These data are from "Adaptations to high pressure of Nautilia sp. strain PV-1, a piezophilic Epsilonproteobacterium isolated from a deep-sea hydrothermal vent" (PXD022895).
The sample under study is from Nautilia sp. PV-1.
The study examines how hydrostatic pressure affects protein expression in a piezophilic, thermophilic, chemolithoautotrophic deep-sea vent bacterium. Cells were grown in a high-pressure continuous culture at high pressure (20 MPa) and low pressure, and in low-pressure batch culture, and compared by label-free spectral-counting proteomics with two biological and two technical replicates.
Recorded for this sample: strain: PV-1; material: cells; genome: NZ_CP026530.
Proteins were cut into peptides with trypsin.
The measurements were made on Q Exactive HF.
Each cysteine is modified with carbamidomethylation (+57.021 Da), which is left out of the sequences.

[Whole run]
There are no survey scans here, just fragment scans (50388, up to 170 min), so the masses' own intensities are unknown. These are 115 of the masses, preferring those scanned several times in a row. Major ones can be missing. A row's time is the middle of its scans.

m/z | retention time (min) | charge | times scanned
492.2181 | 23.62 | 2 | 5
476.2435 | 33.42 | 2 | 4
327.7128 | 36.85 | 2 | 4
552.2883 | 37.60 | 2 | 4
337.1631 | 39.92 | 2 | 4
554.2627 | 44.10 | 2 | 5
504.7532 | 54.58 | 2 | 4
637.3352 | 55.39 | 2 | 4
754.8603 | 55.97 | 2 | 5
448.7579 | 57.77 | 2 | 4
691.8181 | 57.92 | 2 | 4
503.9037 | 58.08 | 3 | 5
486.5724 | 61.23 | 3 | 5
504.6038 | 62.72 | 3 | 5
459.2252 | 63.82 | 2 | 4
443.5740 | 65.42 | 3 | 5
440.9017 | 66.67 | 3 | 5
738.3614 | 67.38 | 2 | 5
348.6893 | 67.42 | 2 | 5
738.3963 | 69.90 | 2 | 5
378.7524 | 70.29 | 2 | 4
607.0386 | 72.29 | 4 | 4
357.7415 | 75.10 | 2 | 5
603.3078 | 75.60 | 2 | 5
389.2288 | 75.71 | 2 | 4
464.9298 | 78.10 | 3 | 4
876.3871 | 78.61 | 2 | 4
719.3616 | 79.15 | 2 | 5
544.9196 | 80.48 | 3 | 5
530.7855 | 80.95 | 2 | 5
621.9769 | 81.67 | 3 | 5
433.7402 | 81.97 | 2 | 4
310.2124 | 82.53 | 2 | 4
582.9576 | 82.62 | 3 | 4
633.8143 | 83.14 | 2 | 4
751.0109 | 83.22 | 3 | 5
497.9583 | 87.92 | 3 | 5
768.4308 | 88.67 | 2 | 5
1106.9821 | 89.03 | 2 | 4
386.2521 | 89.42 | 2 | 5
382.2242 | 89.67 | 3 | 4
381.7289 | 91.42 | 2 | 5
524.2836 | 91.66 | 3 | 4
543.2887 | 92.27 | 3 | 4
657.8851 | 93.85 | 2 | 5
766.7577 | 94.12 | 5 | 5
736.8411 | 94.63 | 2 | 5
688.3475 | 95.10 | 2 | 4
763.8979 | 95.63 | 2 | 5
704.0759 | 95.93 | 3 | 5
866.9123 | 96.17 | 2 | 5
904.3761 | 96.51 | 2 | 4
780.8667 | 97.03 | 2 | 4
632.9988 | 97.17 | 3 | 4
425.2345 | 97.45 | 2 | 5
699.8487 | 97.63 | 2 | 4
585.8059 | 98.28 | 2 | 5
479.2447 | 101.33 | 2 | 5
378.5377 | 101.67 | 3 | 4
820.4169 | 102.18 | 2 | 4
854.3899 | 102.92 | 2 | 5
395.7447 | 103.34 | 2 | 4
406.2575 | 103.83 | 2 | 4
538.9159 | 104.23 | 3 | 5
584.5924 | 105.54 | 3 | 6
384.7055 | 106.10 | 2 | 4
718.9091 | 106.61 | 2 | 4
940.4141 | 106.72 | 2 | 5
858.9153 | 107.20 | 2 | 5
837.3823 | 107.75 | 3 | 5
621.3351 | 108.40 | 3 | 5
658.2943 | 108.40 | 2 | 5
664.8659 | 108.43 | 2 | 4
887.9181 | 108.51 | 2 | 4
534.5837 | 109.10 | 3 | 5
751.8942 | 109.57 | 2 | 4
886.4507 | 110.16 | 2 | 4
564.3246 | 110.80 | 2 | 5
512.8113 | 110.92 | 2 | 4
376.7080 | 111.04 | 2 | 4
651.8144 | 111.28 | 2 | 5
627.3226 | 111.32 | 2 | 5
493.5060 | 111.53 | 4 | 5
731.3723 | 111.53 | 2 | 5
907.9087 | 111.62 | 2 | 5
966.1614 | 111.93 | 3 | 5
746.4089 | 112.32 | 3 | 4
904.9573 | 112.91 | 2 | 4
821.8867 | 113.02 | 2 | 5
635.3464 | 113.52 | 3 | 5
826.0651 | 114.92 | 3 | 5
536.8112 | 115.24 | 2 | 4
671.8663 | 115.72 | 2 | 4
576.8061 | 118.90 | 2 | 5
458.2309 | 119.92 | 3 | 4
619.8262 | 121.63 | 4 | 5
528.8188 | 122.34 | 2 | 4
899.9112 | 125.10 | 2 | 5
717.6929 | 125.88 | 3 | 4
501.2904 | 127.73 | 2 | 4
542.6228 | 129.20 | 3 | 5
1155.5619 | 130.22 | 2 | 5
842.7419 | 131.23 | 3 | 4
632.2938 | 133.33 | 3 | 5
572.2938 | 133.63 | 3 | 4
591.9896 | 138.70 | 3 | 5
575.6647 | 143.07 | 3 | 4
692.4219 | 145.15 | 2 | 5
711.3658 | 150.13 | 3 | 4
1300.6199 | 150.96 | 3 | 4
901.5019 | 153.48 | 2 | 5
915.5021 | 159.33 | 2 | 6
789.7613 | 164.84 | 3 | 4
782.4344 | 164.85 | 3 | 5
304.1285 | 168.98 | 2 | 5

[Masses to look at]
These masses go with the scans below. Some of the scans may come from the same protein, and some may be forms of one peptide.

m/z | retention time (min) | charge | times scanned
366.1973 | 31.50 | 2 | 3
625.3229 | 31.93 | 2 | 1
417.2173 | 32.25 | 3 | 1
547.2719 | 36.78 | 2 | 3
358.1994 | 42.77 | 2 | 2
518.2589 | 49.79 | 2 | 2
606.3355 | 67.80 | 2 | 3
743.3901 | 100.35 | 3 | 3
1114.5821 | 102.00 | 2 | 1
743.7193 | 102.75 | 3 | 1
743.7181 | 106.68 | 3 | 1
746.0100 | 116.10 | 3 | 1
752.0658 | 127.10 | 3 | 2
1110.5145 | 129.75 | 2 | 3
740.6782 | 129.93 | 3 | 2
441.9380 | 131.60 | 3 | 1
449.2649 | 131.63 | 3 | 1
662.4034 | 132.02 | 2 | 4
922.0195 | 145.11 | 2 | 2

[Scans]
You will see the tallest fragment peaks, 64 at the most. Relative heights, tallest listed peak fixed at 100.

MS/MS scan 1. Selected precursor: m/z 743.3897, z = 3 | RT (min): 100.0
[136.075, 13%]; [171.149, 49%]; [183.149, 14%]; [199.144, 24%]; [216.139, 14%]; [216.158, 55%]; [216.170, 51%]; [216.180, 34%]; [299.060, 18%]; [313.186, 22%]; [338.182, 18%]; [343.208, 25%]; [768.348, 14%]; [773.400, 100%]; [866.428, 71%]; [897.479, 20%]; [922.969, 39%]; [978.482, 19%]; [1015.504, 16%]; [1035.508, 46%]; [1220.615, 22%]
Ranking:
- VVNALGEPIDGKGPIEATEYR [99%]
From: ATP synthase subunit alpha (atpA, B9L7Y5, Nautilia profundicola)
Fragment matches:
- 773.40: y14++
- 866.43: y16++
- 171.15: a2
- 1035.51: y9
- 922.97: y17++
- 199.14: b2
- 1220.62: y11
- 313.19: b3
- 978.48: y8
- 338.18: y2
- 1015.50: y19++
- 768.35: y6
- 136.08: immonium Y

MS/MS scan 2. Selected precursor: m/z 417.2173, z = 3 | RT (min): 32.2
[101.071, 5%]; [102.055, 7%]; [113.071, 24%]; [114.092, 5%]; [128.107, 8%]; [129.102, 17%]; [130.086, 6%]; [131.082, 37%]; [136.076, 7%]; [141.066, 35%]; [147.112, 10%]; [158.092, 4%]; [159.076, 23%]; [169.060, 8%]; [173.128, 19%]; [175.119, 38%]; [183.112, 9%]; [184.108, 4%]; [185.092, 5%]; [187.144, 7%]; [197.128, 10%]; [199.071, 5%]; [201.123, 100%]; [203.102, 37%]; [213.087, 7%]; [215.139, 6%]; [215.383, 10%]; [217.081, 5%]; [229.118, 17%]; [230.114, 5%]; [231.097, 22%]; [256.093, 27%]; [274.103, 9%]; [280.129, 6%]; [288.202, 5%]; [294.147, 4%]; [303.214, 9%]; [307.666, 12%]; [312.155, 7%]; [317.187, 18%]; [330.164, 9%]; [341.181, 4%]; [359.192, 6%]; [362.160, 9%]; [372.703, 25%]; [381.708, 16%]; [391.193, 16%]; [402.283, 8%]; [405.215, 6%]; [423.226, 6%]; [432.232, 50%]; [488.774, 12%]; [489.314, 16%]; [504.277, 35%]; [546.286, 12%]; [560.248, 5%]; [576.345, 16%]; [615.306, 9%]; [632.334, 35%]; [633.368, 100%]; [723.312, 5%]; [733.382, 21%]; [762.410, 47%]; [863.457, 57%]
Ranking:
- GTDITEGSSVKR [99%]
From: ATP synthase subunit alpha (atpA, B9L7Y5, Nautilia profundicola)
Fragment matches:
- 633.37: y6
- 201.12: internal-DI-CO
- 863.46: y8
- 432.23: y8++
- 762.41: y7
- 175.12: y1
- 131.08: a2
- 203.10: internal-TE-CO
- 141.07: b2-H2O
- 256.09: b3-H2O
- 372.70: y7-H2O++
- 159.08: b2
- 231.10: internal-TE
- 317.19: y6++
- 229.12: internal-DI
- 576.35: y5
- 489.31: y4
- 381.71: y7++
- 488.77: y9++
- 546.29: y10++
- 197.13: internal-IT-H2O
- 303.21: y2
- 274.10: b3
- 330.16: internal-TDI
- 402.28: y3
- 102.06: immonium E
- 213.09: internal-TE-H2O
- 312.16: internal-TDI-H2O
- 187.14: internal-IT-CO
- 423.23: y8-H2O++
- 215.14: internal-IT
- 217.08: internal-TD
- 199.07: internal-TD-H2O
- 158.09: y1-NH3

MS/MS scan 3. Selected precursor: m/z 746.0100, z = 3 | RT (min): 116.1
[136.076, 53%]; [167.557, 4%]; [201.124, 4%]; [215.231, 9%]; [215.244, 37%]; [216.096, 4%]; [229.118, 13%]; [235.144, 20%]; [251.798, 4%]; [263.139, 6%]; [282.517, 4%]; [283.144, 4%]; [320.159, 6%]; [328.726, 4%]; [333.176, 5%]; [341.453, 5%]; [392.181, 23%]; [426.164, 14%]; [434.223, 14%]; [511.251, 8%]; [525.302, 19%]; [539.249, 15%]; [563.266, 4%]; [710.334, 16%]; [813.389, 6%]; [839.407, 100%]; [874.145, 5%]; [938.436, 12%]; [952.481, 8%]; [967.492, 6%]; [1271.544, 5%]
Ranking:
- VYGLTNVM[Oxidation]AGEM[Oxidation]VEFETGEK [90%]
From: ATP synthase subunit alpha (atpA, B9L7Y5, Nautilia profundicola)
Fragment matches:
- 136.08: immonium Y
- 235.14: a2
- 710.33: y6
- 434.22: y4
- 938.44: y8
- 320.16: b3
- 263.14: b2
- 333.18: y3
- 1271.54: y11
- 563.27: y5
Probable second peptide in the scan: IDYFIPGCPPSPK (2+, m/z 745.87): b2 229.12, b3 392.18, y5 525.30, b4 539.25, y8 839.41

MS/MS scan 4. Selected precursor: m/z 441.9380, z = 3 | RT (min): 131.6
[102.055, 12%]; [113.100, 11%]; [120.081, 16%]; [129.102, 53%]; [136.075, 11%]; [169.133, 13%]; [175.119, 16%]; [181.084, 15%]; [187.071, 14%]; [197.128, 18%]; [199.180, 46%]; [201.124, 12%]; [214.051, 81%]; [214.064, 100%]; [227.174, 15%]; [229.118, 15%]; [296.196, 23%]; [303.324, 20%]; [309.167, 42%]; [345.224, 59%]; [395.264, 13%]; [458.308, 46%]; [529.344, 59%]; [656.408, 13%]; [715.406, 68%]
Ranking:
- LISVPVGEALIGR [99%]
From: ATP synthase subunit alpha (atpA, B9L7Y5, Nautilia profundicola)
Fragment matches:
- 715.41: y7
- 529.34: y5
- 345.22: y3
- 458.31: y4
- 199.18: a2
- 296.20: b3-H2O
- 197.13: internal-VP
- 175.12: y1
- 227.17: b2
- 187.07: internal-GE
- 395.26: b4-H2O
- 169.13: internal-VP-CO
- 201.12: internal-IS
- 102.06: immonium E

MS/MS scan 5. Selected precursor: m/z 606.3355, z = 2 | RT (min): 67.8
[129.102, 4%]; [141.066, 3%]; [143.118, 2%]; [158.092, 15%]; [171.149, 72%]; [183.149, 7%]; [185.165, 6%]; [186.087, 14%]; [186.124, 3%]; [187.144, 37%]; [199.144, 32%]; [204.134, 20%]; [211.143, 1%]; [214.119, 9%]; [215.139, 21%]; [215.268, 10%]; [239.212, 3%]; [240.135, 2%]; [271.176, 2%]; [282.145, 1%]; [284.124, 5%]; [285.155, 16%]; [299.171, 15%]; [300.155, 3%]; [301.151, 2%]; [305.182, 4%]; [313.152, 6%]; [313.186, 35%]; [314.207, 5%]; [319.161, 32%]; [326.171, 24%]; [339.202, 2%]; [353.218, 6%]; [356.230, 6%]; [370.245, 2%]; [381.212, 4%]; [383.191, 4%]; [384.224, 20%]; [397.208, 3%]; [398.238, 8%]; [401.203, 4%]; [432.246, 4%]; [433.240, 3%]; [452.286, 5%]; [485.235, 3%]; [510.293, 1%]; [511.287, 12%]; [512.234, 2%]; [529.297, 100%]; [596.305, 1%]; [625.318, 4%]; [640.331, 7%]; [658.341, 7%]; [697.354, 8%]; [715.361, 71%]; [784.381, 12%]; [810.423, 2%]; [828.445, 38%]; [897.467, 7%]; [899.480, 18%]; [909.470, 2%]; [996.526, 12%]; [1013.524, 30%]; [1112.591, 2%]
Ranking:
- VVNALGEPIDGK [99%]
From: ATP synthase subunit alpha (atpA, B9L7Y5, Nautilia profundicola)
Fragment matches:
- 529.30: y5
- 171.15: a2
- 715.36: y7
- 828.45: y8
- 313.19: b3
- 319.16: y3
- 199.14: b2
- 1013.52: y10
- 326.17: internal-PID
- 384.22: b4
- 204.13: y2
- 899.48: y9
- 285.16: internal-VNA
- 299.17: internal-NAL
- 158.09: internal-NA-CO
- 186.09: internal-NA
- 511.29: y5-H2O
- 214.12: internal-VN
- 398.24: internal-VNAL
- 697.35: y7-H2O
- 640.33: y6-H2O
- 658.34: y6
- 183.15: internal-PI-CO
- 356.23: a4
- 284.12: internal-GEP
- 432.25: y4
- 129.10: y1-H2O
- 383.19: internal-PIDG
- 186.12: y2-H2O
- 300.16: internal-LGE
- 397.21: internal-LGEP
- 301.15: y3-H2O
- 1112.59: y11
- 211.14: internal-PI
- 282.15: internal-LGE-H2O

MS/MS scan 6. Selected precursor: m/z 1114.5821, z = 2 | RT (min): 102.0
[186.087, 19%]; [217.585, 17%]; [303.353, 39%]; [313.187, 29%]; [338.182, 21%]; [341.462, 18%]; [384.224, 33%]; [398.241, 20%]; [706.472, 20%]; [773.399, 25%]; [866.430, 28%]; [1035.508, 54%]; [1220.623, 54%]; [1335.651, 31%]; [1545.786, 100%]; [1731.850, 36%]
Same neutral mass as scan 1, in a different charge state, but 2 min later. The peaks in common include that scan's b3, y2, y9, y11, y14++ and y16++.
Ranking:
- VVNALGEPIDGKGPIEATEYR [90%]
From: ATP synthase subunit alpha (atpA, B9L7Y5, Nautilia profundicola)
Fragment matches:
- 1545.79: y14
- 1035.51: y9
- 1220.62: y11
- 1731.85: y16
- 384.22: b4
- 1335.65: y12
- 313.19: b3
- 866.43: y16++
- 773.40: y14++
- 338.18: y2
- 398.24: internal-VNAL
- 186.09: internal-NA

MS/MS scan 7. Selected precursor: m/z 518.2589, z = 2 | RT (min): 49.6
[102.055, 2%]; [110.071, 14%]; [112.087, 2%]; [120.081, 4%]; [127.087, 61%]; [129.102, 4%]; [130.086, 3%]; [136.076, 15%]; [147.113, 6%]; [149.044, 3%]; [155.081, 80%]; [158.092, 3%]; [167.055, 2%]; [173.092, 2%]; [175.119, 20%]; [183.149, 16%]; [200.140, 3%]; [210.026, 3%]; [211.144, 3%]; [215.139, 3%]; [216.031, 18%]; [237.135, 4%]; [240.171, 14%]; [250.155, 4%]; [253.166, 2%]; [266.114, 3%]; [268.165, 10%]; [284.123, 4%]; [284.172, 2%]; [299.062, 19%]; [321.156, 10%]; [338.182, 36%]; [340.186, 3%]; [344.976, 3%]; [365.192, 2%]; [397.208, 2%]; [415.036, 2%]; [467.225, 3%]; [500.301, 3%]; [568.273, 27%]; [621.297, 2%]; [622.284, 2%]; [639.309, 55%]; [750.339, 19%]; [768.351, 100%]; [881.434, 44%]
Ranking:
- GPIEATEYR [99%]
From: ATP synthase subunit alpha (atpA, B9L7Y5, Nautilia profundicola)
Fragment matches:
- 768.35: y6
- 155.08: b2
- 127.09: a2
- 639.31: y5
- 881.43: y7
- 338.18: y2
- 568.27: y4
- 175.12: y1
- 750.34: y6-H2O
- 183.15: internal-PI-CO
- 136.08: immonium Y
- 240.17: a3
- 321.16: y2-NH3
- 268.17: b3
- 250.16: b3-H2O
- 158.09: y1-NH3
- 211.14: internal-PI
- 340.19: internal-PIE
- 467.23: y3
- 621.30: y5-H2O
- 102.06: immonium E
- 622.28: y5-NH3
- 397.21: b4
- 112.09: immonium R-NH3
- 173.09: internal-AT

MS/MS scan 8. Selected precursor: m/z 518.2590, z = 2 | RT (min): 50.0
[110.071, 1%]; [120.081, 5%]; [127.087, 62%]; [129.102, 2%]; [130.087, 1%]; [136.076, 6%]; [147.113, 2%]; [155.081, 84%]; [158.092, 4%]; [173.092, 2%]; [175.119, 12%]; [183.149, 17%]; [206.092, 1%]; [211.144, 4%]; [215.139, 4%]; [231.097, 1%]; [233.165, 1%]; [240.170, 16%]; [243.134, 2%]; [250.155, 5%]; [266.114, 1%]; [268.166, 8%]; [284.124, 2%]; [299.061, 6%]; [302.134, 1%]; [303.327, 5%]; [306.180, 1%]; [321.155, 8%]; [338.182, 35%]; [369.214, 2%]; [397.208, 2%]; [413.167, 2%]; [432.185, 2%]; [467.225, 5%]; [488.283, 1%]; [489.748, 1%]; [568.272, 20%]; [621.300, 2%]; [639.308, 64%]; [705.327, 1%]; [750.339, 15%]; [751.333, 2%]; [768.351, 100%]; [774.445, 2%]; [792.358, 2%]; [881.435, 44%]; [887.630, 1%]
Same precursor as scan 7 and at about the same time. Shared peaks include scan 7's b4, y1, y2, y3, y4, y5, y6 and y7.
Ranking:
- GPIEATEYR [99%]
From: ATP synthase subunit alpha (atpA, B9L7Y5, Nautilia profundicola)
Fragment matches:
- 768.35: y6
- 155.08: b2
- 639.31: y5
- 127.09: a2
- 881.44: y7
- 338.18: y2
- 568.27: y4
- 183.15: internal-PI-CO
- 240.17: a3
- 750.34: y6-H2O
- 175.12: y1
- 268.17: b3
- 321.16: y2-NH3
- 136.08: immonium Y
- 250.16: b3-H2O
- 467.23: y3
- 211.14: internal-PI
- 158.09: y1-NH3
- 215.14: internal-IE-CO
- 397.21: b4
- 173.09: internal-AT
- 284.12: internal-EAT-H2O
- 621.30: y5-H2O
- 369.21: a4
- 243.13: internal-IE
- 489.75: y8++
- 302.13: internal-EAT
- 231.10: internal-TE

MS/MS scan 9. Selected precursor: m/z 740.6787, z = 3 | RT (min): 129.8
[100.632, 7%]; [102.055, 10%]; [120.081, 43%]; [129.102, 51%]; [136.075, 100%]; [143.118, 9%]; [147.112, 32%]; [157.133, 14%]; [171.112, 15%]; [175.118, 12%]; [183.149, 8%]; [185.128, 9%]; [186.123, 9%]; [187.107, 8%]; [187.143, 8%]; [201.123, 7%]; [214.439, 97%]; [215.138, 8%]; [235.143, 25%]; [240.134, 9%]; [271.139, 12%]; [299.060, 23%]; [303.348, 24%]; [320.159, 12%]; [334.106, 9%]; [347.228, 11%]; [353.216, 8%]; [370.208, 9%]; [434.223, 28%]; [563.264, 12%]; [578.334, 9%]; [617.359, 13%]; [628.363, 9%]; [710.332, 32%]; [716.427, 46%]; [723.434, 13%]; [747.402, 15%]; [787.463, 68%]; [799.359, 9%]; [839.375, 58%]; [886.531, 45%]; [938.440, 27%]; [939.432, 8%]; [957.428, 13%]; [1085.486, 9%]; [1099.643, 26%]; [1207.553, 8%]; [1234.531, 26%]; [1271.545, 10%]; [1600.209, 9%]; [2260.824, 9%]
Against scan 3, this peptide measures about 15.99 Da lighter. Shared peaks include scan 3's b3, y4, y5, y6, y8 and y11.
Ranking:
- VYGLTNVMAGEM[Oxidation]VEFETGEK [95%]
From: ATP synthase subunit alpha (atpA, B9L7Y5, Nautilia profundicola)
Fragment matches:
- 136.08: immonium Y
- 839.38: y7
- 129.10: y1-H2O
- 120.08: immonium F
- 147.11: y1
- 710.33: y6
- 434.22: y4
- 938.44: y8
- 235.14: a2
- 747.40: b7
- 320.16: b3
- 563.26: y5
- 1271.55: y11
- 102.06: immonium E
- 1085.49: y9
- 334.11: internal-GEM[Oxidation]
Probable second peptide in the scan: ALECDPISAYGGVVAVNGVVTK (3+, m/z 740.39): b2 185.13, y3 347.23, y6 617.36, y7 716.43, y8 787.46, b7 799.36, y9 886.53, b9 957.43, y12 1099.64, b12 1234.53

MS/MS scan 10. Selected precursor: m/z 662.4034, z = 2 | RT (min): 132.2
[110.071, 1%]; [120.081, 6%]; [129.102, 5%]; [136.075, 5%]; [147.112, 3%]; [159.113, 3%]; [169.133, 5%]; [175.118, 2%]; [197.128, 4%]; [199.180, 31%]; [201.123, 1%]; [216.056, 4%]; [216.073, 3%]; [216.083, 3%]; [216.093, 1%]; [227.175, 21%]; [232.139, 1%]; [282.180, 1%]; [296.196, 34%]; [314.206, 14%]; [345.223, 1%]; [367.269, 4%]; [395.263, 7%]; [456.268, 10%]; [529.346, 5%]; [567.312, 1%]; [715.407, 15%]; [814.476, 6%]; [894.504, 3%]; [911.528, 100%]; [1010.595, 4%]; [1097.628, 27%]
Same neutral mass as scan 4, in a different charge state. Recurring here: that scan's b2, y1, y3, y5 and y7.
Ranking:
- LISVPVGEALIGR [99%]
From: ATP synthase subunit alpha (atpA, B9L7Y5, Nautilia profundicola)
Fragment matches:
- 911.53: y9
- 296.20: b3-H2O
- 199.18: a2
- 1097.63: y11
- 227.18: b2
- 715.41: y7
- 314.21: b3
- 456.27: y9++
- 395.26: b4-H2O
- 814.48: y8
- 529.35: y5
- 169.13: internal-VP-CO
- 197.13: internal-VP
- 1010.60: y10
- 894.50: y9-NH3
- 175.12: y1
- 201.12: internal-IS
- 345.22: y3
- 567.31: internal-PVGEAL
- 232.14: y2

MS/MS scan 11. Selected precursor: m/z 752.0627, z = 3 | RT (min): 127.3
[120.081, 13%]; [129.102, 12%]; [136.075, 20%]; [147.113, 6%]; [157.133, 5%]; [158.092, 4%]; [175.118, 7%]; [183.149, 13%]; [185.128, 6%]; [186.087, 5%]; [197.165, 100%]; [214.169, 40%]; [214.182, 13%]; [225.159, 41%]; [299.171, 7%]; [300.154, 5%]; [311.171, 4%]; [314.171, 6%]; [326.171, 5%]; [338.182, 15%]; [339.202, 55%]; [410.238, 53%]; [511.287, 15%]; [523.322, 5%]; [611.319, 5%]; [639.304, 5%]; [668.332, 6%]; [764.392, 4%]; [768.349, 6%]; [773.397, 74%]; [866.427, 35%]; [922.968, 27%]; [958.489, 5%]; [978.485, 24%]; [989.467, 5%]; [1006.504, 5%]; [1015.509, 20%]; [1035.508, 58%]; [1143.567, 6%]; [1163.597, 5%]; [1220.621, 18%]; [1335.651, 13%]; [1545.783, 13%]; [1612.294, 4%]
Relative to scan 6, the neutral mass is about 26.02 Da heavier. Recurring here: scan 6's y2, y9, y11, y12, y14, y14++ and y16++. Shifted by that mass: that scan's b3 to 339.20, b4 to 410.24.
Ranking:
- [Delta:H(2)C(2)]-VVNALGEPIDGKGPIEATEYR [85%]
From: ATP synthase subunit alpha (atpA, B9L7Y5, Nautilia profundicola)
Fragment matches:
- 197.17: a2
- 773.40: y14++
- 1035.51: y9
- 339.20: b3
- 410.24: b4
- 225.16: b2
- 866.43: y16++
- 922.97: y17++
- 978.49: y8
- 136.08: immonium Y
- 1015.51: y19++
- 1220.62: y11
- 338.18: y2
- 511.29: internal-PIDGK
- 1335.65: y12
- 1545.78: y14
- 299.17: internal-NAL
- 175.12: y1
- 768.35: y6
- 668.33: y12++
- 314.17: internal-IEA
- 185.13: internal-AL
- 958.49: y18++
- 1163.60: y10
- 1006.50: y19-H2O++
- 523.32: b5
- 326.17: internal-PID
- 639.30: y5
- 186.09: internal-NA
- 300.15: internal-LGE
- 157.13: internal-AL-CO
- 764.39: y14-H2O++
- 158.09: y1-NH3

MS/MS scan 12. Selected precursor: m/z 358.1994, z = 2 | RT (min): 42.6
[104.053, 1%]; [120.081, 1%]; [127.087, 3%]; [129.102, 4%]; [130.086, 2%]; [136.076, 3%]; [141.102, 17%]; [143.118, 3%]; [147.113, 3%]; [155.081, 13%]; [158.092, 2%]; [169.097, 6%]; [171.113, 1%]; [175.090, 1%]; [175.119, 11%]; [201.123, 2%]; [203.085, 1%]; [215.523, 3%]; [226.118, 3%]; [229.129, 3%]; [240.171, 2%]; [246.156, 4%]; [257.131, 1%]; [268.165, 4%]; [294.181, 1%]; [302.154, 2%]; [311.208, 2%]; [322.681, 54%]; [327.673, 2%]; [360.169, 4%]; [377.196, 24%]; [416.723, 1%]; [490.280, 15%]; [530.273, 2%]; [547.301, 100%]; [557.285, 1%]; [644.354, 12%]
Ranking:
- APGIMAR [99%]
From: ATP synthase subunit alpha (atpA, B9L7Y5, Nautilia profundicola)
Fragment matches:
- 547.30: y5
- 322.68: y6++
- 377.20: y3
- 141.10: a2
- 490.28: y4
- 155.08: internal-PG
- 644.35: y6
- 175.12: y1
- 169.10: b2
- 360.17: y3-NH3
- 268.17: internal-PGI
- 246.16: y2
- 143.12: internal-GI-CO
- 229.13: y2-NH3
- 127.09: internal-PG-CO
- 226.12: b3
- 158.09: y1-NH3
- 302.15: internal-GIM
- 530.27: y5-NH3
- 203.09: internal-MA
- 104.05: immonium M
- 171.11: internal-GI
- 175.09: internal-MA-CO

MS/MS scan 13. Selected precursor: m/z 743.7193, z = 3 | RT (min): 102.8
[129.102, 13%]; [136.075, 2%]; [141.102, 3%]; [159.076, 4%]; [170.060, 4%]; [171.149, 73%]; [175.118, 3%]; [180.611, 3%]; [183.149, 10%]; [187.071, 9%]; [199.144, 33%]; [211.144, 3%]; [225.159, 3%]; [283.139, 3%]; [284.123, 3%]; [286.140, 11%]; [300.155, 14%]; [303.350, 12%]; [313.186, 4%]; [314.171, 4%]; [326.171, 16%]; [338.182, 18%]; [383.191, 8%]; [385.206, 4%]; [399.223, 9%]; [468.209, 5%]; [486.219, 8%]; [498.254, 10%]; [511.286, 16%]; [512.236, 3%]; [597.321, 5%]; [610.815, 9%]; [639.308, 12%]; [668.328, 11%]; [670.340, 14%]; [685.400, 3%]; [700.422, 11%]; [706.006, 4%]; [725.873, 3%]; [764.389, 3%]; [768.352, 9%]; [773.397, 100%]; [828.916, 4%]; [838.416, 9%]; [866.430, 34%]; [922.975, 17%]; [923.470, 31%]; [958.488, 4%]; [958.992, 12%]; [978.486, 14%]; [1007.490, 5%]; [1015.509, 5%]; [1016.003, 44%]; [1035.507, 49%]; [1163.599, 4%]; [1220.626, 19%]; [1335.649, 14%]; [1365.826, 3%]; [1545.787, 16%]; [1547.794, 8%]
Relative to scan 6, this peptide measures about 0.99 Da heavier. The peaks in common include that scan's y2, y9, y11, y12, y14, y14++ and y16++. Moved by the same mass: that scan's b3 to 314.17, b4 to 385.21.
Ranking:
- VVN[Deamidated]ALGEPIDGKGPIEATEYR [98%]
From: ATP synthase subunit alpha (atpA, B9L7Y5, Nautilia profundicola)
Fragment matches:
- 773.40: y14++
- 171.15: a2
- 1035.51: y9
- 1016.00: y19++
- 866.43: y16++
- 199.14: b2
- 923.47: y17++ isotope
- 1220.63: y11
- 338.18: y2
- 922.98: y17++
- 326.17: internal-PID
- 511.29: internal-PIDGK
- 1545.79: y14
- 978.49: y8
- 300.16: internal-N[Deamidated]AL
- 1335.65: y12
- 639.31: y5
- 668.33: y12++
- 286.14: internal-VN[Deamidated]A
- 183.15: internal-PI-CO
- 610.82: y11++
- 768.35: y6
- 399.22: internal-VN[Deamidated]AL
- 187.07: internal-N[Deamidated]A
- 383.19: internal-PIDG
- 1007.49: y19-NH3++
- 958.49: y18++
- 385.21: b4
- 828.92: y15-H2O++
- 314.17: b3
- 1163.60: y10
- 159.08: internal-N[Deamidated]A-CO
- 175.12: y1
- 211.14: internal-PI
- 284.12: internal-GEP
- 136.08: immonium Y

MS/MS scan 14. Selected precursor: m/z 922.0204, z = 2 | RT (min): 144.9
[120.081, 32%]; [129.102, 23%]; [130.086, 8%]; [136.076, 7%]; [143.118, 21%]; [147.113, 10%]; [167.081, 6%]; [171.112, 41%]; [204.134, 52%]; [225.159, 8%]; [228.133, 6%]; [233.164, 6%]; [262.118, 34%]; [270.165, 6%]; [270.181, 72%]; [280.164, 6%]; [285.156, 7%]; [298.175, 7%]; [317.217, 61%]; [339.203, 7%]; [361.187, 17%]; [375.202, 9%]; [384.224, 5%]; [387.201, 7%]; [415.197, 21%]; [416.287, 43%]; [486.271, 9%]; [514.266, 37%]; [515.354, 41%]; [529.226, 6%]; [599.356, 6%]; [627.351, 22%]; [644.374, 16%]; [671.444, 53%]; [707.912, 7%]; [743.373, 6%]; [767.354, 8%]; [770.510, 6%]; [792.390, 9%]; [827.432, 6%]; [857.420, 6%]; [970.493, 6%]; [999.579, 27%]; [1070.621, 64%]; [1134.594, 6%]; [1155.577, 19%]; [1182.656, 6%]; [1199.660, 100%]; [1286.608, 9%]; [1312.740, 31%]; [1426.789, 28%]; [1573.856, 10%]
Ranking:
- GLVFNLEADNVGVVVLGK [99%]
From: ATP synthase subunit alpha (atpA, B9L7Y5, Nautilia profundicola)
Fragment matches:
- 1199.66: y12
- 270.18: b3
- 1070.62: y11
- 317.22: y3
- 671.44: y7
- 204.13: y2
- 416.29: y4
- 171.11: b2
- 515.35: y5
- 514.27: b5-NH3
- 262.12: internal-FN
- 120.08: immonium F
- 1312.74: y13
- 1426.79: y14
- 999.58: y10
- 129.10: y1-H2O
- 627.35: b6-NH3
- 143.12: a2
- 1155.58: b11-NH3
- 361.19: internal-VFN
- 644.37: b6
- 1573.86: y15
- 147.11: y1
- 375.20: internal-FNL
- 130.09: y1-NH3
- 770.51: y8
- 827.43: b8-NH3
- 228.13: internal-NL

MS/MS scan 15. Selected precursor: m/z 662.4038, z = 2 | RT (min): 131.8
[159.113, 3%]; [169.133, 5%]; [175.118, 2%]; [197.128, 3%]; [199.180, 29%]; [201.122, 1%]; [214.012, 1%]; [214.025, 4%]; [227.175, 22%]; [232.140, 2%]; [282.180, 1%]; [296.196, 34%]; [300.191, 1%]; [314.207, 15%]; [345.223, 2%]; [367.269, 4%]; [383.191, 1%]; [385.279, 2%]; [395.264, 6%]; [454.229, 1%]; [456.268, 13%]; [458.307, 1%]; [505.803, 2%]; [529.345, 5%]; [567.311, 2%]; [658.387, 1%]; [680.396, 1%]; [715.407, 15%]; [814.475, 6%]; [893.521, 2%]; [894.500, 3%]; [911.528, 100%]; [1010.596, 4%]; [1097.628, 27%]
The same precursor as scan 10 and at about the same time. The peaks in common include scan 10's y3, y5, y7, y8, y9, y9++, y10 and y11.
Ranking:
- LISVPVGEALIGR [99%]
From: ATP synthase subunit alpha (atpA, B9L7Y5, Nautilia profundicola)
Fragment matches:
- 911.53: y9
- 296.20: b3-H2O
- 199.18: a2
- 1097.63: y11
- 227.18: b2
- 715.41: y7
- 314.21: b3
- 456.27: y9++
- 395.26: b4-H2O
- 814.48: y8
- 169.13: internal-VP-CO
- 529.35: y5
- 1010.60: y10
- 197.13: internal-VP
- 894.50: y9-NH3
- 893.52: y9-H2O
- 175.12: y1
- 232.14: y2
- 567.31: internal-PVGEAL
- 505.80: y10++
- 345.22: y3
- 383.19: internal-PVGE
- 458.31: y4
- 201.12: internal-IS
- 282.18: internal-ISV-H2O
- 454.23: internal-PVGEA
- 658.39: y6
- 300.19: internal-ISV

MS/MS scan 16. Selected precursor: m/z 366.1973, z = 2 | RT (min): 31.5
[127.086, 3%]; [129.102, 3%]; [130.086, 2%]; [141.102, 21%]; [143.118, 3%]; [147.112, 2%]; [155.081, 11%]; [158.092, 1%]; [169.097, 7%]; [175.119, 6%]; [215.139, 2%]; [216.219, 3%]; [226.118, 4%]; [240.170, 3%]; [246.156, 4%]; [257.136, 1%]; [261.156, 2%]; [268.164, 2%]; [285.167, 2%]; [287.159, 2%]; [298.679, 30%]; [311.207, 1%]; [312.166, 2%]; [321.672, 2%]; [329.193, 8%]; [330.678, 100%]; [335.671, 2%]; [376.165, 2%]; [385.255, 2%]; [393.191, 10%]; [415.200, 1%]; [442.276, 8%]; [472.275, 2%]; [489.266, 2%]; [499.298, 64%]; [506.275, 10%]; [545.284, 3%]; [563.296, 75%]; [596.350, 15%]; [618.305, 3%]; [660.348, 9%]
Compared with scan 12, the neutral mass is about 16.00 Da heavier. Shared peaks include scan 12's b2, b3, y1 and y2. Shifted by that mass, divided by the ion's charge: scan 12's y3 to 393.19, y4 to 506.28, y5 to 563.30, y6 to 660.35, y6++ to 330.68.
Ranking:
- APGIM[Oxidation]AR [99%]
From: ATP synthase subunit alpha (atpA, B9L7Y5, Nautilia profundicola)
Fragment matches:
- 330.68: y6++
- 563.30: y5
- 499.30: y5-CH4SO
- 298.68: y6-CH4SO++
- 141.10: a2
- 596.35: y6-CH4SO
- 155.08: internal-PG
- 393.19: y3
- 506.28: y4
- 660.35: y6
- 329.19: y3-CH4SO
- 442.28: y4-CH4SO
- 169.10: b2
- 175.12: y1
- 246.16: y2
- 226.12: b3
- 127.09: internal-PG-CO
- 268.16: internal-PGI
- 376.17: y3-NH3
- 415.20: internal-PGIM[Oxidation]
- 158.09: y1-NH3

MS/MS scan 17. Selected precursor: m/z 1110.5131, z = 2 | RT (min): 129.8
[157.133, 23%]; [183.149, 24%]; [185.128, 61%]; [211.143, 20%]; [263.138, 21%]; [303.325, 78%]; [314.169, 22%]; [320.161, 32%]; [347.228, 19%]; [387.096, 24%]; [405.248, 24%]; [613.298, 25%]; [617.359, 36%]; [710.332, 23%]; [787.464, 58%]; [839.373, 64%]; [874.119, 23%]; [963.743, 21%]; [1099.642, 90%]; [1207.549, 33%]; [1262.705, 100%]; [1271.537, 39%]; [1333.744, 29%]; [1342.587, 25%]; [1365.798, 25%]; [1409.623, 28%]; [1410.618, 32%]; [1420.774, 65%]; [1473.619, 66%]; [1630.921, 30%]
Same neutral mass as scan 9, at another charge and at about the same time. Shared peaks include that scan's b3, y6, y7 and y11.
Ranking:
- VYGLTNVMAGEM[Oxidation]VEFETGEK [90%]
From: ATP synthase subunit alpha (atpA, B9L7Y5, Nautilia profundicola)
Fragment matches:
- 1473.62: y13
- 839.37: y7
- 1271.54: y11
- 1207.55: y11-CH4SO
- 320.16: b3
- 1410.62: y13-CH4SO isotope
- 1409.62: y13-CH4SO
- 1342.59: y12
- 710.33: y6
- 263.14: b2

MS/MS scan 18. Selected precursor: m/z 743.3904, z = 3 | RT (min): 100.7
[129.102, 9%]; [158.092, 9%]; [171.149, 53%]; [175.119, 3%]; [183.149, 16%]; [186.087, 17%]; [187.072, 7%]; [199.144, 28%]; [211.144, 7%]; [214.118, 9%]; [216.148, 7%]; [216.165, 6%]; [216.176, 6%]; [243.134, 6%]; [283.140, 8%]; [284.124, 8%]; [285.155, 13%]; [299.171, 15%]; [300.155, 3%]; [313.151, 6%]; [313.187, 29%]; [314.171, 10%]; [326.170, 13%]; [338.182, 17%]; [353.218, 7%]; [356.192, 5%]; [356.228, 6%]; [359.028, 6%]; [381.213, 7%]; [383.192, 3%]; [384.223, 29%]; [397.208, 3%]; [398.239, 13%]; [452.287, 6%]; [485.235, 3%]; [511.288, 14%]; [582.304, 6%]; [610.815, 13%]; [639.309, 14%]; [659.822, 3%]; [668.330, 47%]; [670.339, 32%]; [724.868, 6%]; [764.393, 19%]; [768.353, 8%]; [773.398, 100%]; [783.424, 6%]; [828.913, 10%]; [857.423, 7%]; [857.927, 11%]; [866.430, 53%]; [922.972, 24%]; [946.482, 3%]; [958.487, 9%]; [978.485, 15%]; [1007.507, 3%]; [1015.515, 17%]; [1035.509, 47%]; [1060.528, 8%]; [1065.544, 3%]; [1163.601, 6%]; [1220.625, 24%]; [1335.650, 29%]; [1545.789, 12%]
The same neutral mass as scan 6, in a different charge state. Shared peaks include that scan's b4, y2, y9, y11, y12, y14, y14++ and y16++.
Ranking:
- VVNALGEPIDGKGPIEATEYR [99%]
From: ATP synthase subunit alpha (atpA, B9L7Y5, Nautilia profundicola)
Fragment matches:
- 773.40: y14++
- 171.15: a2
- 866.43: y16++
- 1035.51: y9
- 668.33: y12++
- 1335.65: y12
- 313.19: b3
- 384.22: b4
- 199.14: b2
- 922.97: y17++
- 1220.63: y11
- 764.39: y14-H2O++
- 1015.52: y19++
- 338.18: y2
- 186.09: internal-NA
- 183.15: internal-PI-CO
- 978.49: y8
- 299.17: internal-NAL
- 511.29: internal-PIDGK
- 639.31: y5
- 610.82: y11++
- 285.16: internal-VNA
- 326.17: internal-PID
- 398.24: internal-VNAL
- 1545.79: y14
- 857.93: y16-H2O++ isotope
- 828.91: y15-H2O++
- 214.12: internal-VN
- 158.09: y1-NH3
- 958.49: y18++
- 284.12: internal-GEP
- 768.35: y6
- 857.42: y16-H2O++
- 187.07: internal-GE
- 211.14: internal-PI
- 582.30: y10++
- 356.23: a4
- 1163.60: y10
- 724.87: y13++
- 356.19: internal-NALG
- 659.82: y12-NH3++
- 300.16: internal-LGE
- 397.21: internal-LGEP
- 175.12: y1
- 383.19: internal-PIDG
Probable second peptide in the scan: IEAINYLPPEEAK (2+, m/z 743.89): b2 243.13, b3 314.17, y6 670.34, y7 783.42, y8 946.48, y9 1060.53

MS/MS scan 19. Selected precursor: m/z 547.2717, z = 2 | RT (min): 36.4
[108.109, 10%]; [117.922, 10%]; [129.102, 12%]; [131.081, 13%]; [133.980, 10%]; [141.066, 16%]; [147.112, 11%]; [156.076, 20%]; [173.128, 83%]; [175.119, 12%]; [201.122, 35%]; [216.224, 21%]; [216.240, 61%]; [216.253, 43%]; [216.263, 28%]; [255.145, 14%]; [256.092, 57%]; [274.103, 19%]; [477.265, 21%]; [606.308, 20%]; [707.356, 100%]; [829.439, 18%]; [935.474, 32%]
Relative to scan 2, this peptide measures about 156.10 Da lighter. Recurring here: that scan's b3. Shifted by that mass: scan 2's y2 to 147.11 (y1 here), y6 to 477.27 (y5 here), y7 to 606.31 (y6 here), y8 to 707.36 (y7 here).
Ranking:
- GTDITEGSSVK [99%]
From: ATP synthase subunit alpha (atpA, B9L7Y5, Nautilia profundicola)
Fragment matches:
- 707.36: y7
- 256.09: b3-H2O
- 935.47: y9
- 477.27: y5
- 606.31: y6
- 274.10: b3
- 141.07: b2-H2O
- 131.08: a2
- 129.10: y1-H2O
- 147.11: y1

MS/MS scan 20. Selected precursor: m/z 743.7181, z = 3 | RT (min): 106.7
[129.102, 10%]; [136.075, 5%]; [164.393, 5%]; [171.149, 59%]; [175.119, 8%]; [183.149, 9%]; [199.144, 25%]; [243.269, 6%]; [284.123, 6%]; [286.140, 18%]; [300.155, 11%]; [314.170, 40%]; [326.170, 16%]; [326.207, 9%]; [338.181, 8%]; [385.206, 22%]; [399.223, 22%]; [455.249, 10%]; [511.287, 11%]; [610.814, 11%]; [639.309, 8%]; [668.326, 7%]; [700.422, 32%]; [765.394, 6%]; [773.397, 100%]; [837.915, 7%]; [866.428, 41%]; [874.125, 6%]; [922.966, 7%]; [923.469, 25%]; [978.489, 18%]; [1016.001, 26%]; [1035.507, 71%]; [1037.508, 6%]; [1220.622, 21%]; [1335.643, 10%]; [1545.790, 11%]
The same precursor as scan 13, but 4 min later. The peaks in common include scan 13's y11++, y12, y12++, y14, y14++, y16++, y17++ and y19++.
Ranking:
- VVN[Deamidated]ALGEPIDGKGPIEATEYR [99%]
From: ATP synthase subunit alpha (atpA, B9L7Y5, Nautilia profundicola)
Fragment matches:
- 773.40: y14++
- 1035.51: y9
- 171.15: a2
- 866.43: y16++
- 314.17: b3
- 1016.00: y19++
- 199.14: b2
- 399.22: internal-VN[Deamidated]AL
- 385.21: b4
- 1220.62: y11
- 286.14: internal-VN[Deamidated]A
- 978.49: y8
- 326.17: internal-PID
- 1545.79: y14
- 300.16: internal-N[Deamidated]AL
- 511.29: internal-PIDGK
- 610.81: y11++
- 1335.64: y12
- 639.31: y5
- 338.18: y2
- 175.12: y1
- 837.92: y15++
- 922.97: y17++
- 668.33: y12++
- 284.12: internal-GEP
- 136.08: immonium Y

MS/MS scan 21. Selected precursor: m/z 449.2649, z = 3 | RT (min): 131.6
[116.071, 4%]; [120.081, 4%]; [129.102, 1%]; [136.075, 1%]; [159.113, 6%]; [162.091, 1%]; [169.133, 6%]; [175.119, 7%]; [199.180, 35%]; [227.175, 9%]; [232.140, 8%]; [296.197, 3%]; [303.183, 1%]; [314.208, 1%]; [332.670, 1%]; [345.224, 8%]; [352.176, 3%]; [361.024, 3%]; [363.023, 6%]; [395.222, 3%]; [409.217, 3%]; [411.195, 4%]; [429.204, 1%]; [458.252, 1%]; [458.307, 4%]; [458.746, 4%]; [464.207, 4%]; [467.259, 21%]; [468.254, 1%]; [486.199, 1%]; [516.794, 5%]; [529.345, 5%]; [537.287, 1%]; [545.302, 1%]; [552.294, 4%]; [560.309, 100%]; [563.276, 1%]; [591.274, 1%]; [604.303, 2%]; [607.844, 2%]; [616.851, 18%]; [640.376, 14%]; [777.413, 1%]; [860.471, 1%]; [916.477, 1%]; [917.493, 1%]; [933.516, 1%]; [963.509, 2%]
Against scan 15, the neutral mass is about 21.98 Da heavier. Shared peaks include scan 15's b2, b3, y1, y2, y3, y4 and y5. Shifted by that mass, divided by the ion's charge: scan 15's y9 to 933.52, y9++ to 467.26, y10++ to 516.79.
Ranking:
- LISVPVGEALIGR with a sodium ion in place of a proton (+21.982 Da); the site is not settled [90%]
From: ATP synthase subunit alpha (atpA, B9L7Y5, Nautilia profundicola)
Fragment matches:
- 560.31: y11++
- 199.18: a2
- 467.26: y9++
- 616.85: y12++
- 227.18: b2
- 345.22: y3
- 232.14: y2
- 175.12: y1
- 529.35: y5
- 516.79: y10++
- 458.75: y9-NH3++
- 458.31: y4
- 296.20: b3-H2O
- 607.84: y12-H2O++
- 916.48: y9-NH3
- 933.52: y9
- 458.25: y9-H2O++
- 314.21: b3

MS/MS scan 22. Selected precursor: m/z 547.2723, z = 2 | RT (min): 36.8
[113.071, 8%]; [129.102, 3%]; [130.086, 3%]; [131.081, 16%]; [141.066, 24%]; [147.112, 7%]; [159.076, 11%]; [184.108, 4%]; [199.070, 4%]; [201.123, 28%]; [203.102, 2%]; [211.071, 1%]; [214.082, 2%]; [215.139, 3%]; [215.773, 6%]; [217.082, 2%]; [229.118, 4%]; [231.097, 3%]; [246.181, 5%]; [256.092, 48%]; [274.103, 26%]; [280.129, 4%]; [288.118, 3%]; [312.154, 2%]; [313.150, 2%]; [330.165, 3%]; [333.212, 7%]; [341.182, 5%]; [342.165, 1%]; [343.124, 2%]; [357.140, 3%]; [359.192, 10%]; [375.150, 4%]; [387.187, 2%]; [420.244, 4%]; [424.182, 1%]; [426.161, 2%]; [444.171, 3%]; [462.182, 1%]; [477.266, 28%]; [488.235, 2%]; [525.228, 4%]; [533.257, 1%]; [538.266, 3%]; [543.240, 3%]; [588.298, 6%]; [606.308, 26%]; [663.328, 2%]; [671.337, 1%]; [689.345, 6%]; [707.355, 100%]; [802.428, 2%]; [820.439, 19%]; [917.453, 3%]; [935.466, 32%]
Same precursor as scan 19 and at about the same time. The peaks in common include scan 19's b3, y1, y5, y6, y7 and y9.
Ranking:
- GTDITEGSSVK [99%]
From: ATP synthase subunit alpha (atpA, B9L7Y5, Nautilia profundicola)
Fragment matches:
- 707.36: y7
- 256.09: b3-H2O
- 935.47: y9
- 477.27: y5
- 201.12: internal-DI-CO
- 606.31: y6
- 274.10: b3
- 141.07: b2-H2O
- 820.44: y8
- 131.08: a2
- 159.08: b2
- 359.19: a4
- 147.11: y1
- 333.21: y3
- 689.35: y7-H2O
- 588.30: y6-H2O
- 246.18: y2
- 420.24: y4
- 229.12: internal-DI
- 199.07: internal-TD-H2O
- 375.15: internal-TEGS
- 129.10: y1-H2O
- 231.10: internal-TE
- 130.09: y1-NH3
- 917.45: y9-H2O
- 330.17: internal-TDI
- 288.12: internal-TEG
- 215.14: internal-IT
- 538.27: prec-H2O++
- 488.24: b5
- 217.08: internal-TD
- 203.10: internal-TE-CO
- 387.19: b4
- 312.15: internal-TDI-H2O
- 802.43: y8-H2O

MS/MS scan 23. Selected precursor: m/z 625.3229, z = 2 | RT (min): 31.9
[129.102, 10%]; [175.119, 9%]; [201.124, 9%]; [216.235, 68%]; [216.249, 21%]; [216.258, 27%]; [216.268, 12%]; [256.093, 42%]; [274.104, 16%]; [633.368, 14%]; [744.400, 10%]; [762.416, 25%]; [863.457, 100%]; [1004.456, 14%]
Same neutral mass as scan 2, in a different charge state and at about the same time. Recurring here: scan 2's b3, y1, y6, y7 and y8.
Ranking:
- GTDITEGSSVKR [90%]
From: ATP synthase subunit alpha (atpA, B9L7Y5, Nautilia profundicola)
Fragment matches:
- 863.46: y8
- 256.09: b3-H2O
- 762.42: y7
- 274.10: b3
- 633.37: y6
- 744.40: y7-H2O
- 175.12: y1

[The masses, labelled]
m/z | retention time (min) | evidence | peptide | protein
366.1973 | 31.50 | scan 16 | APGIM[Oxidation]AR | atpA
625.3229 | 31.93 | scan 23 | GTDITEGSSVKR | atpA
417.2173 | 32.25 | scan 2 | GTDITEGSSVKR | atpA
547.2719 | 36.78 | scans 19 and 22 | GTDITEGSSVK | atpA
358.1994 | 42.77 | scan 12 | APGIMAR | atpA
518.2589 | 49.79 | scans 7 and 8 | GPIEATEYR | atpA
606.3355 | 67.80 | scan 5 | VVNALGEPIDGK | atpA
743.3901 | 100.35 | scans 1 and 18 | VVNALGEPIDGKGPIEATEYR | atpA
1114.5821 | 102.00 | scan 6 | VVNALGEPIDGKGPIEATEYR | atpA
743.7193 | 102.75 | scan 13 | VVN[Deamidated]ALGEPIDGKGPIEATEYR | atpA
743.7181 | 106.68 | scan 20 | VVN[Deamidated]ALGEPIDGKGPIEATEYR | atpA
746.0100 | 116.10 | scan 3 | VYGLTNVM[Oxidation]AGEM[Oxidation]VEFETGEK | atpA
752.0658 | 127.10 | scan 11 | [Delta:H(2)C(2)]-VVNALGEPIDGKGPIEATEYR | atpA
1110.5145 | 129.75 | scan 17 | VYGLTNVMAGEM[Oxidation]VEFETGEK | atpA
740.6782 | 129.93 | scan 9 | VYGLTNVMAGEM[Oxidation]VEFETGEK | atpA
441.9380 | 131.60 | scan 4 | LISVPVGEALIGR | atpA
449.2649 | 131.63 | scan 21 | LISVPVGEALIGR + a sodium ion in place of a proton (+21.982 Da) (site open) | atpA
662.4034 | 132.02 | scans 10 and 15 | LISVPVGEALIGR | atpA
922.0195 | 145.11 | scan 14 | GLVFNLEADNVGVVVLGK | atpA

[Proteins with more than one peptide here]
- Scans 1, 2, 3, 4, 5, 6, 7, 8, 9, 10, 11, 12, 13, 14, 15, 16, 17, 18, 19, 20, 21, 22 and 23: 9 peptides of ATP synthase subunit alpha (atpA, B9L7Y5, Nautilia profundicola). These scans cover residues 38-87, 91-124 and 130-136 of its 499 residues.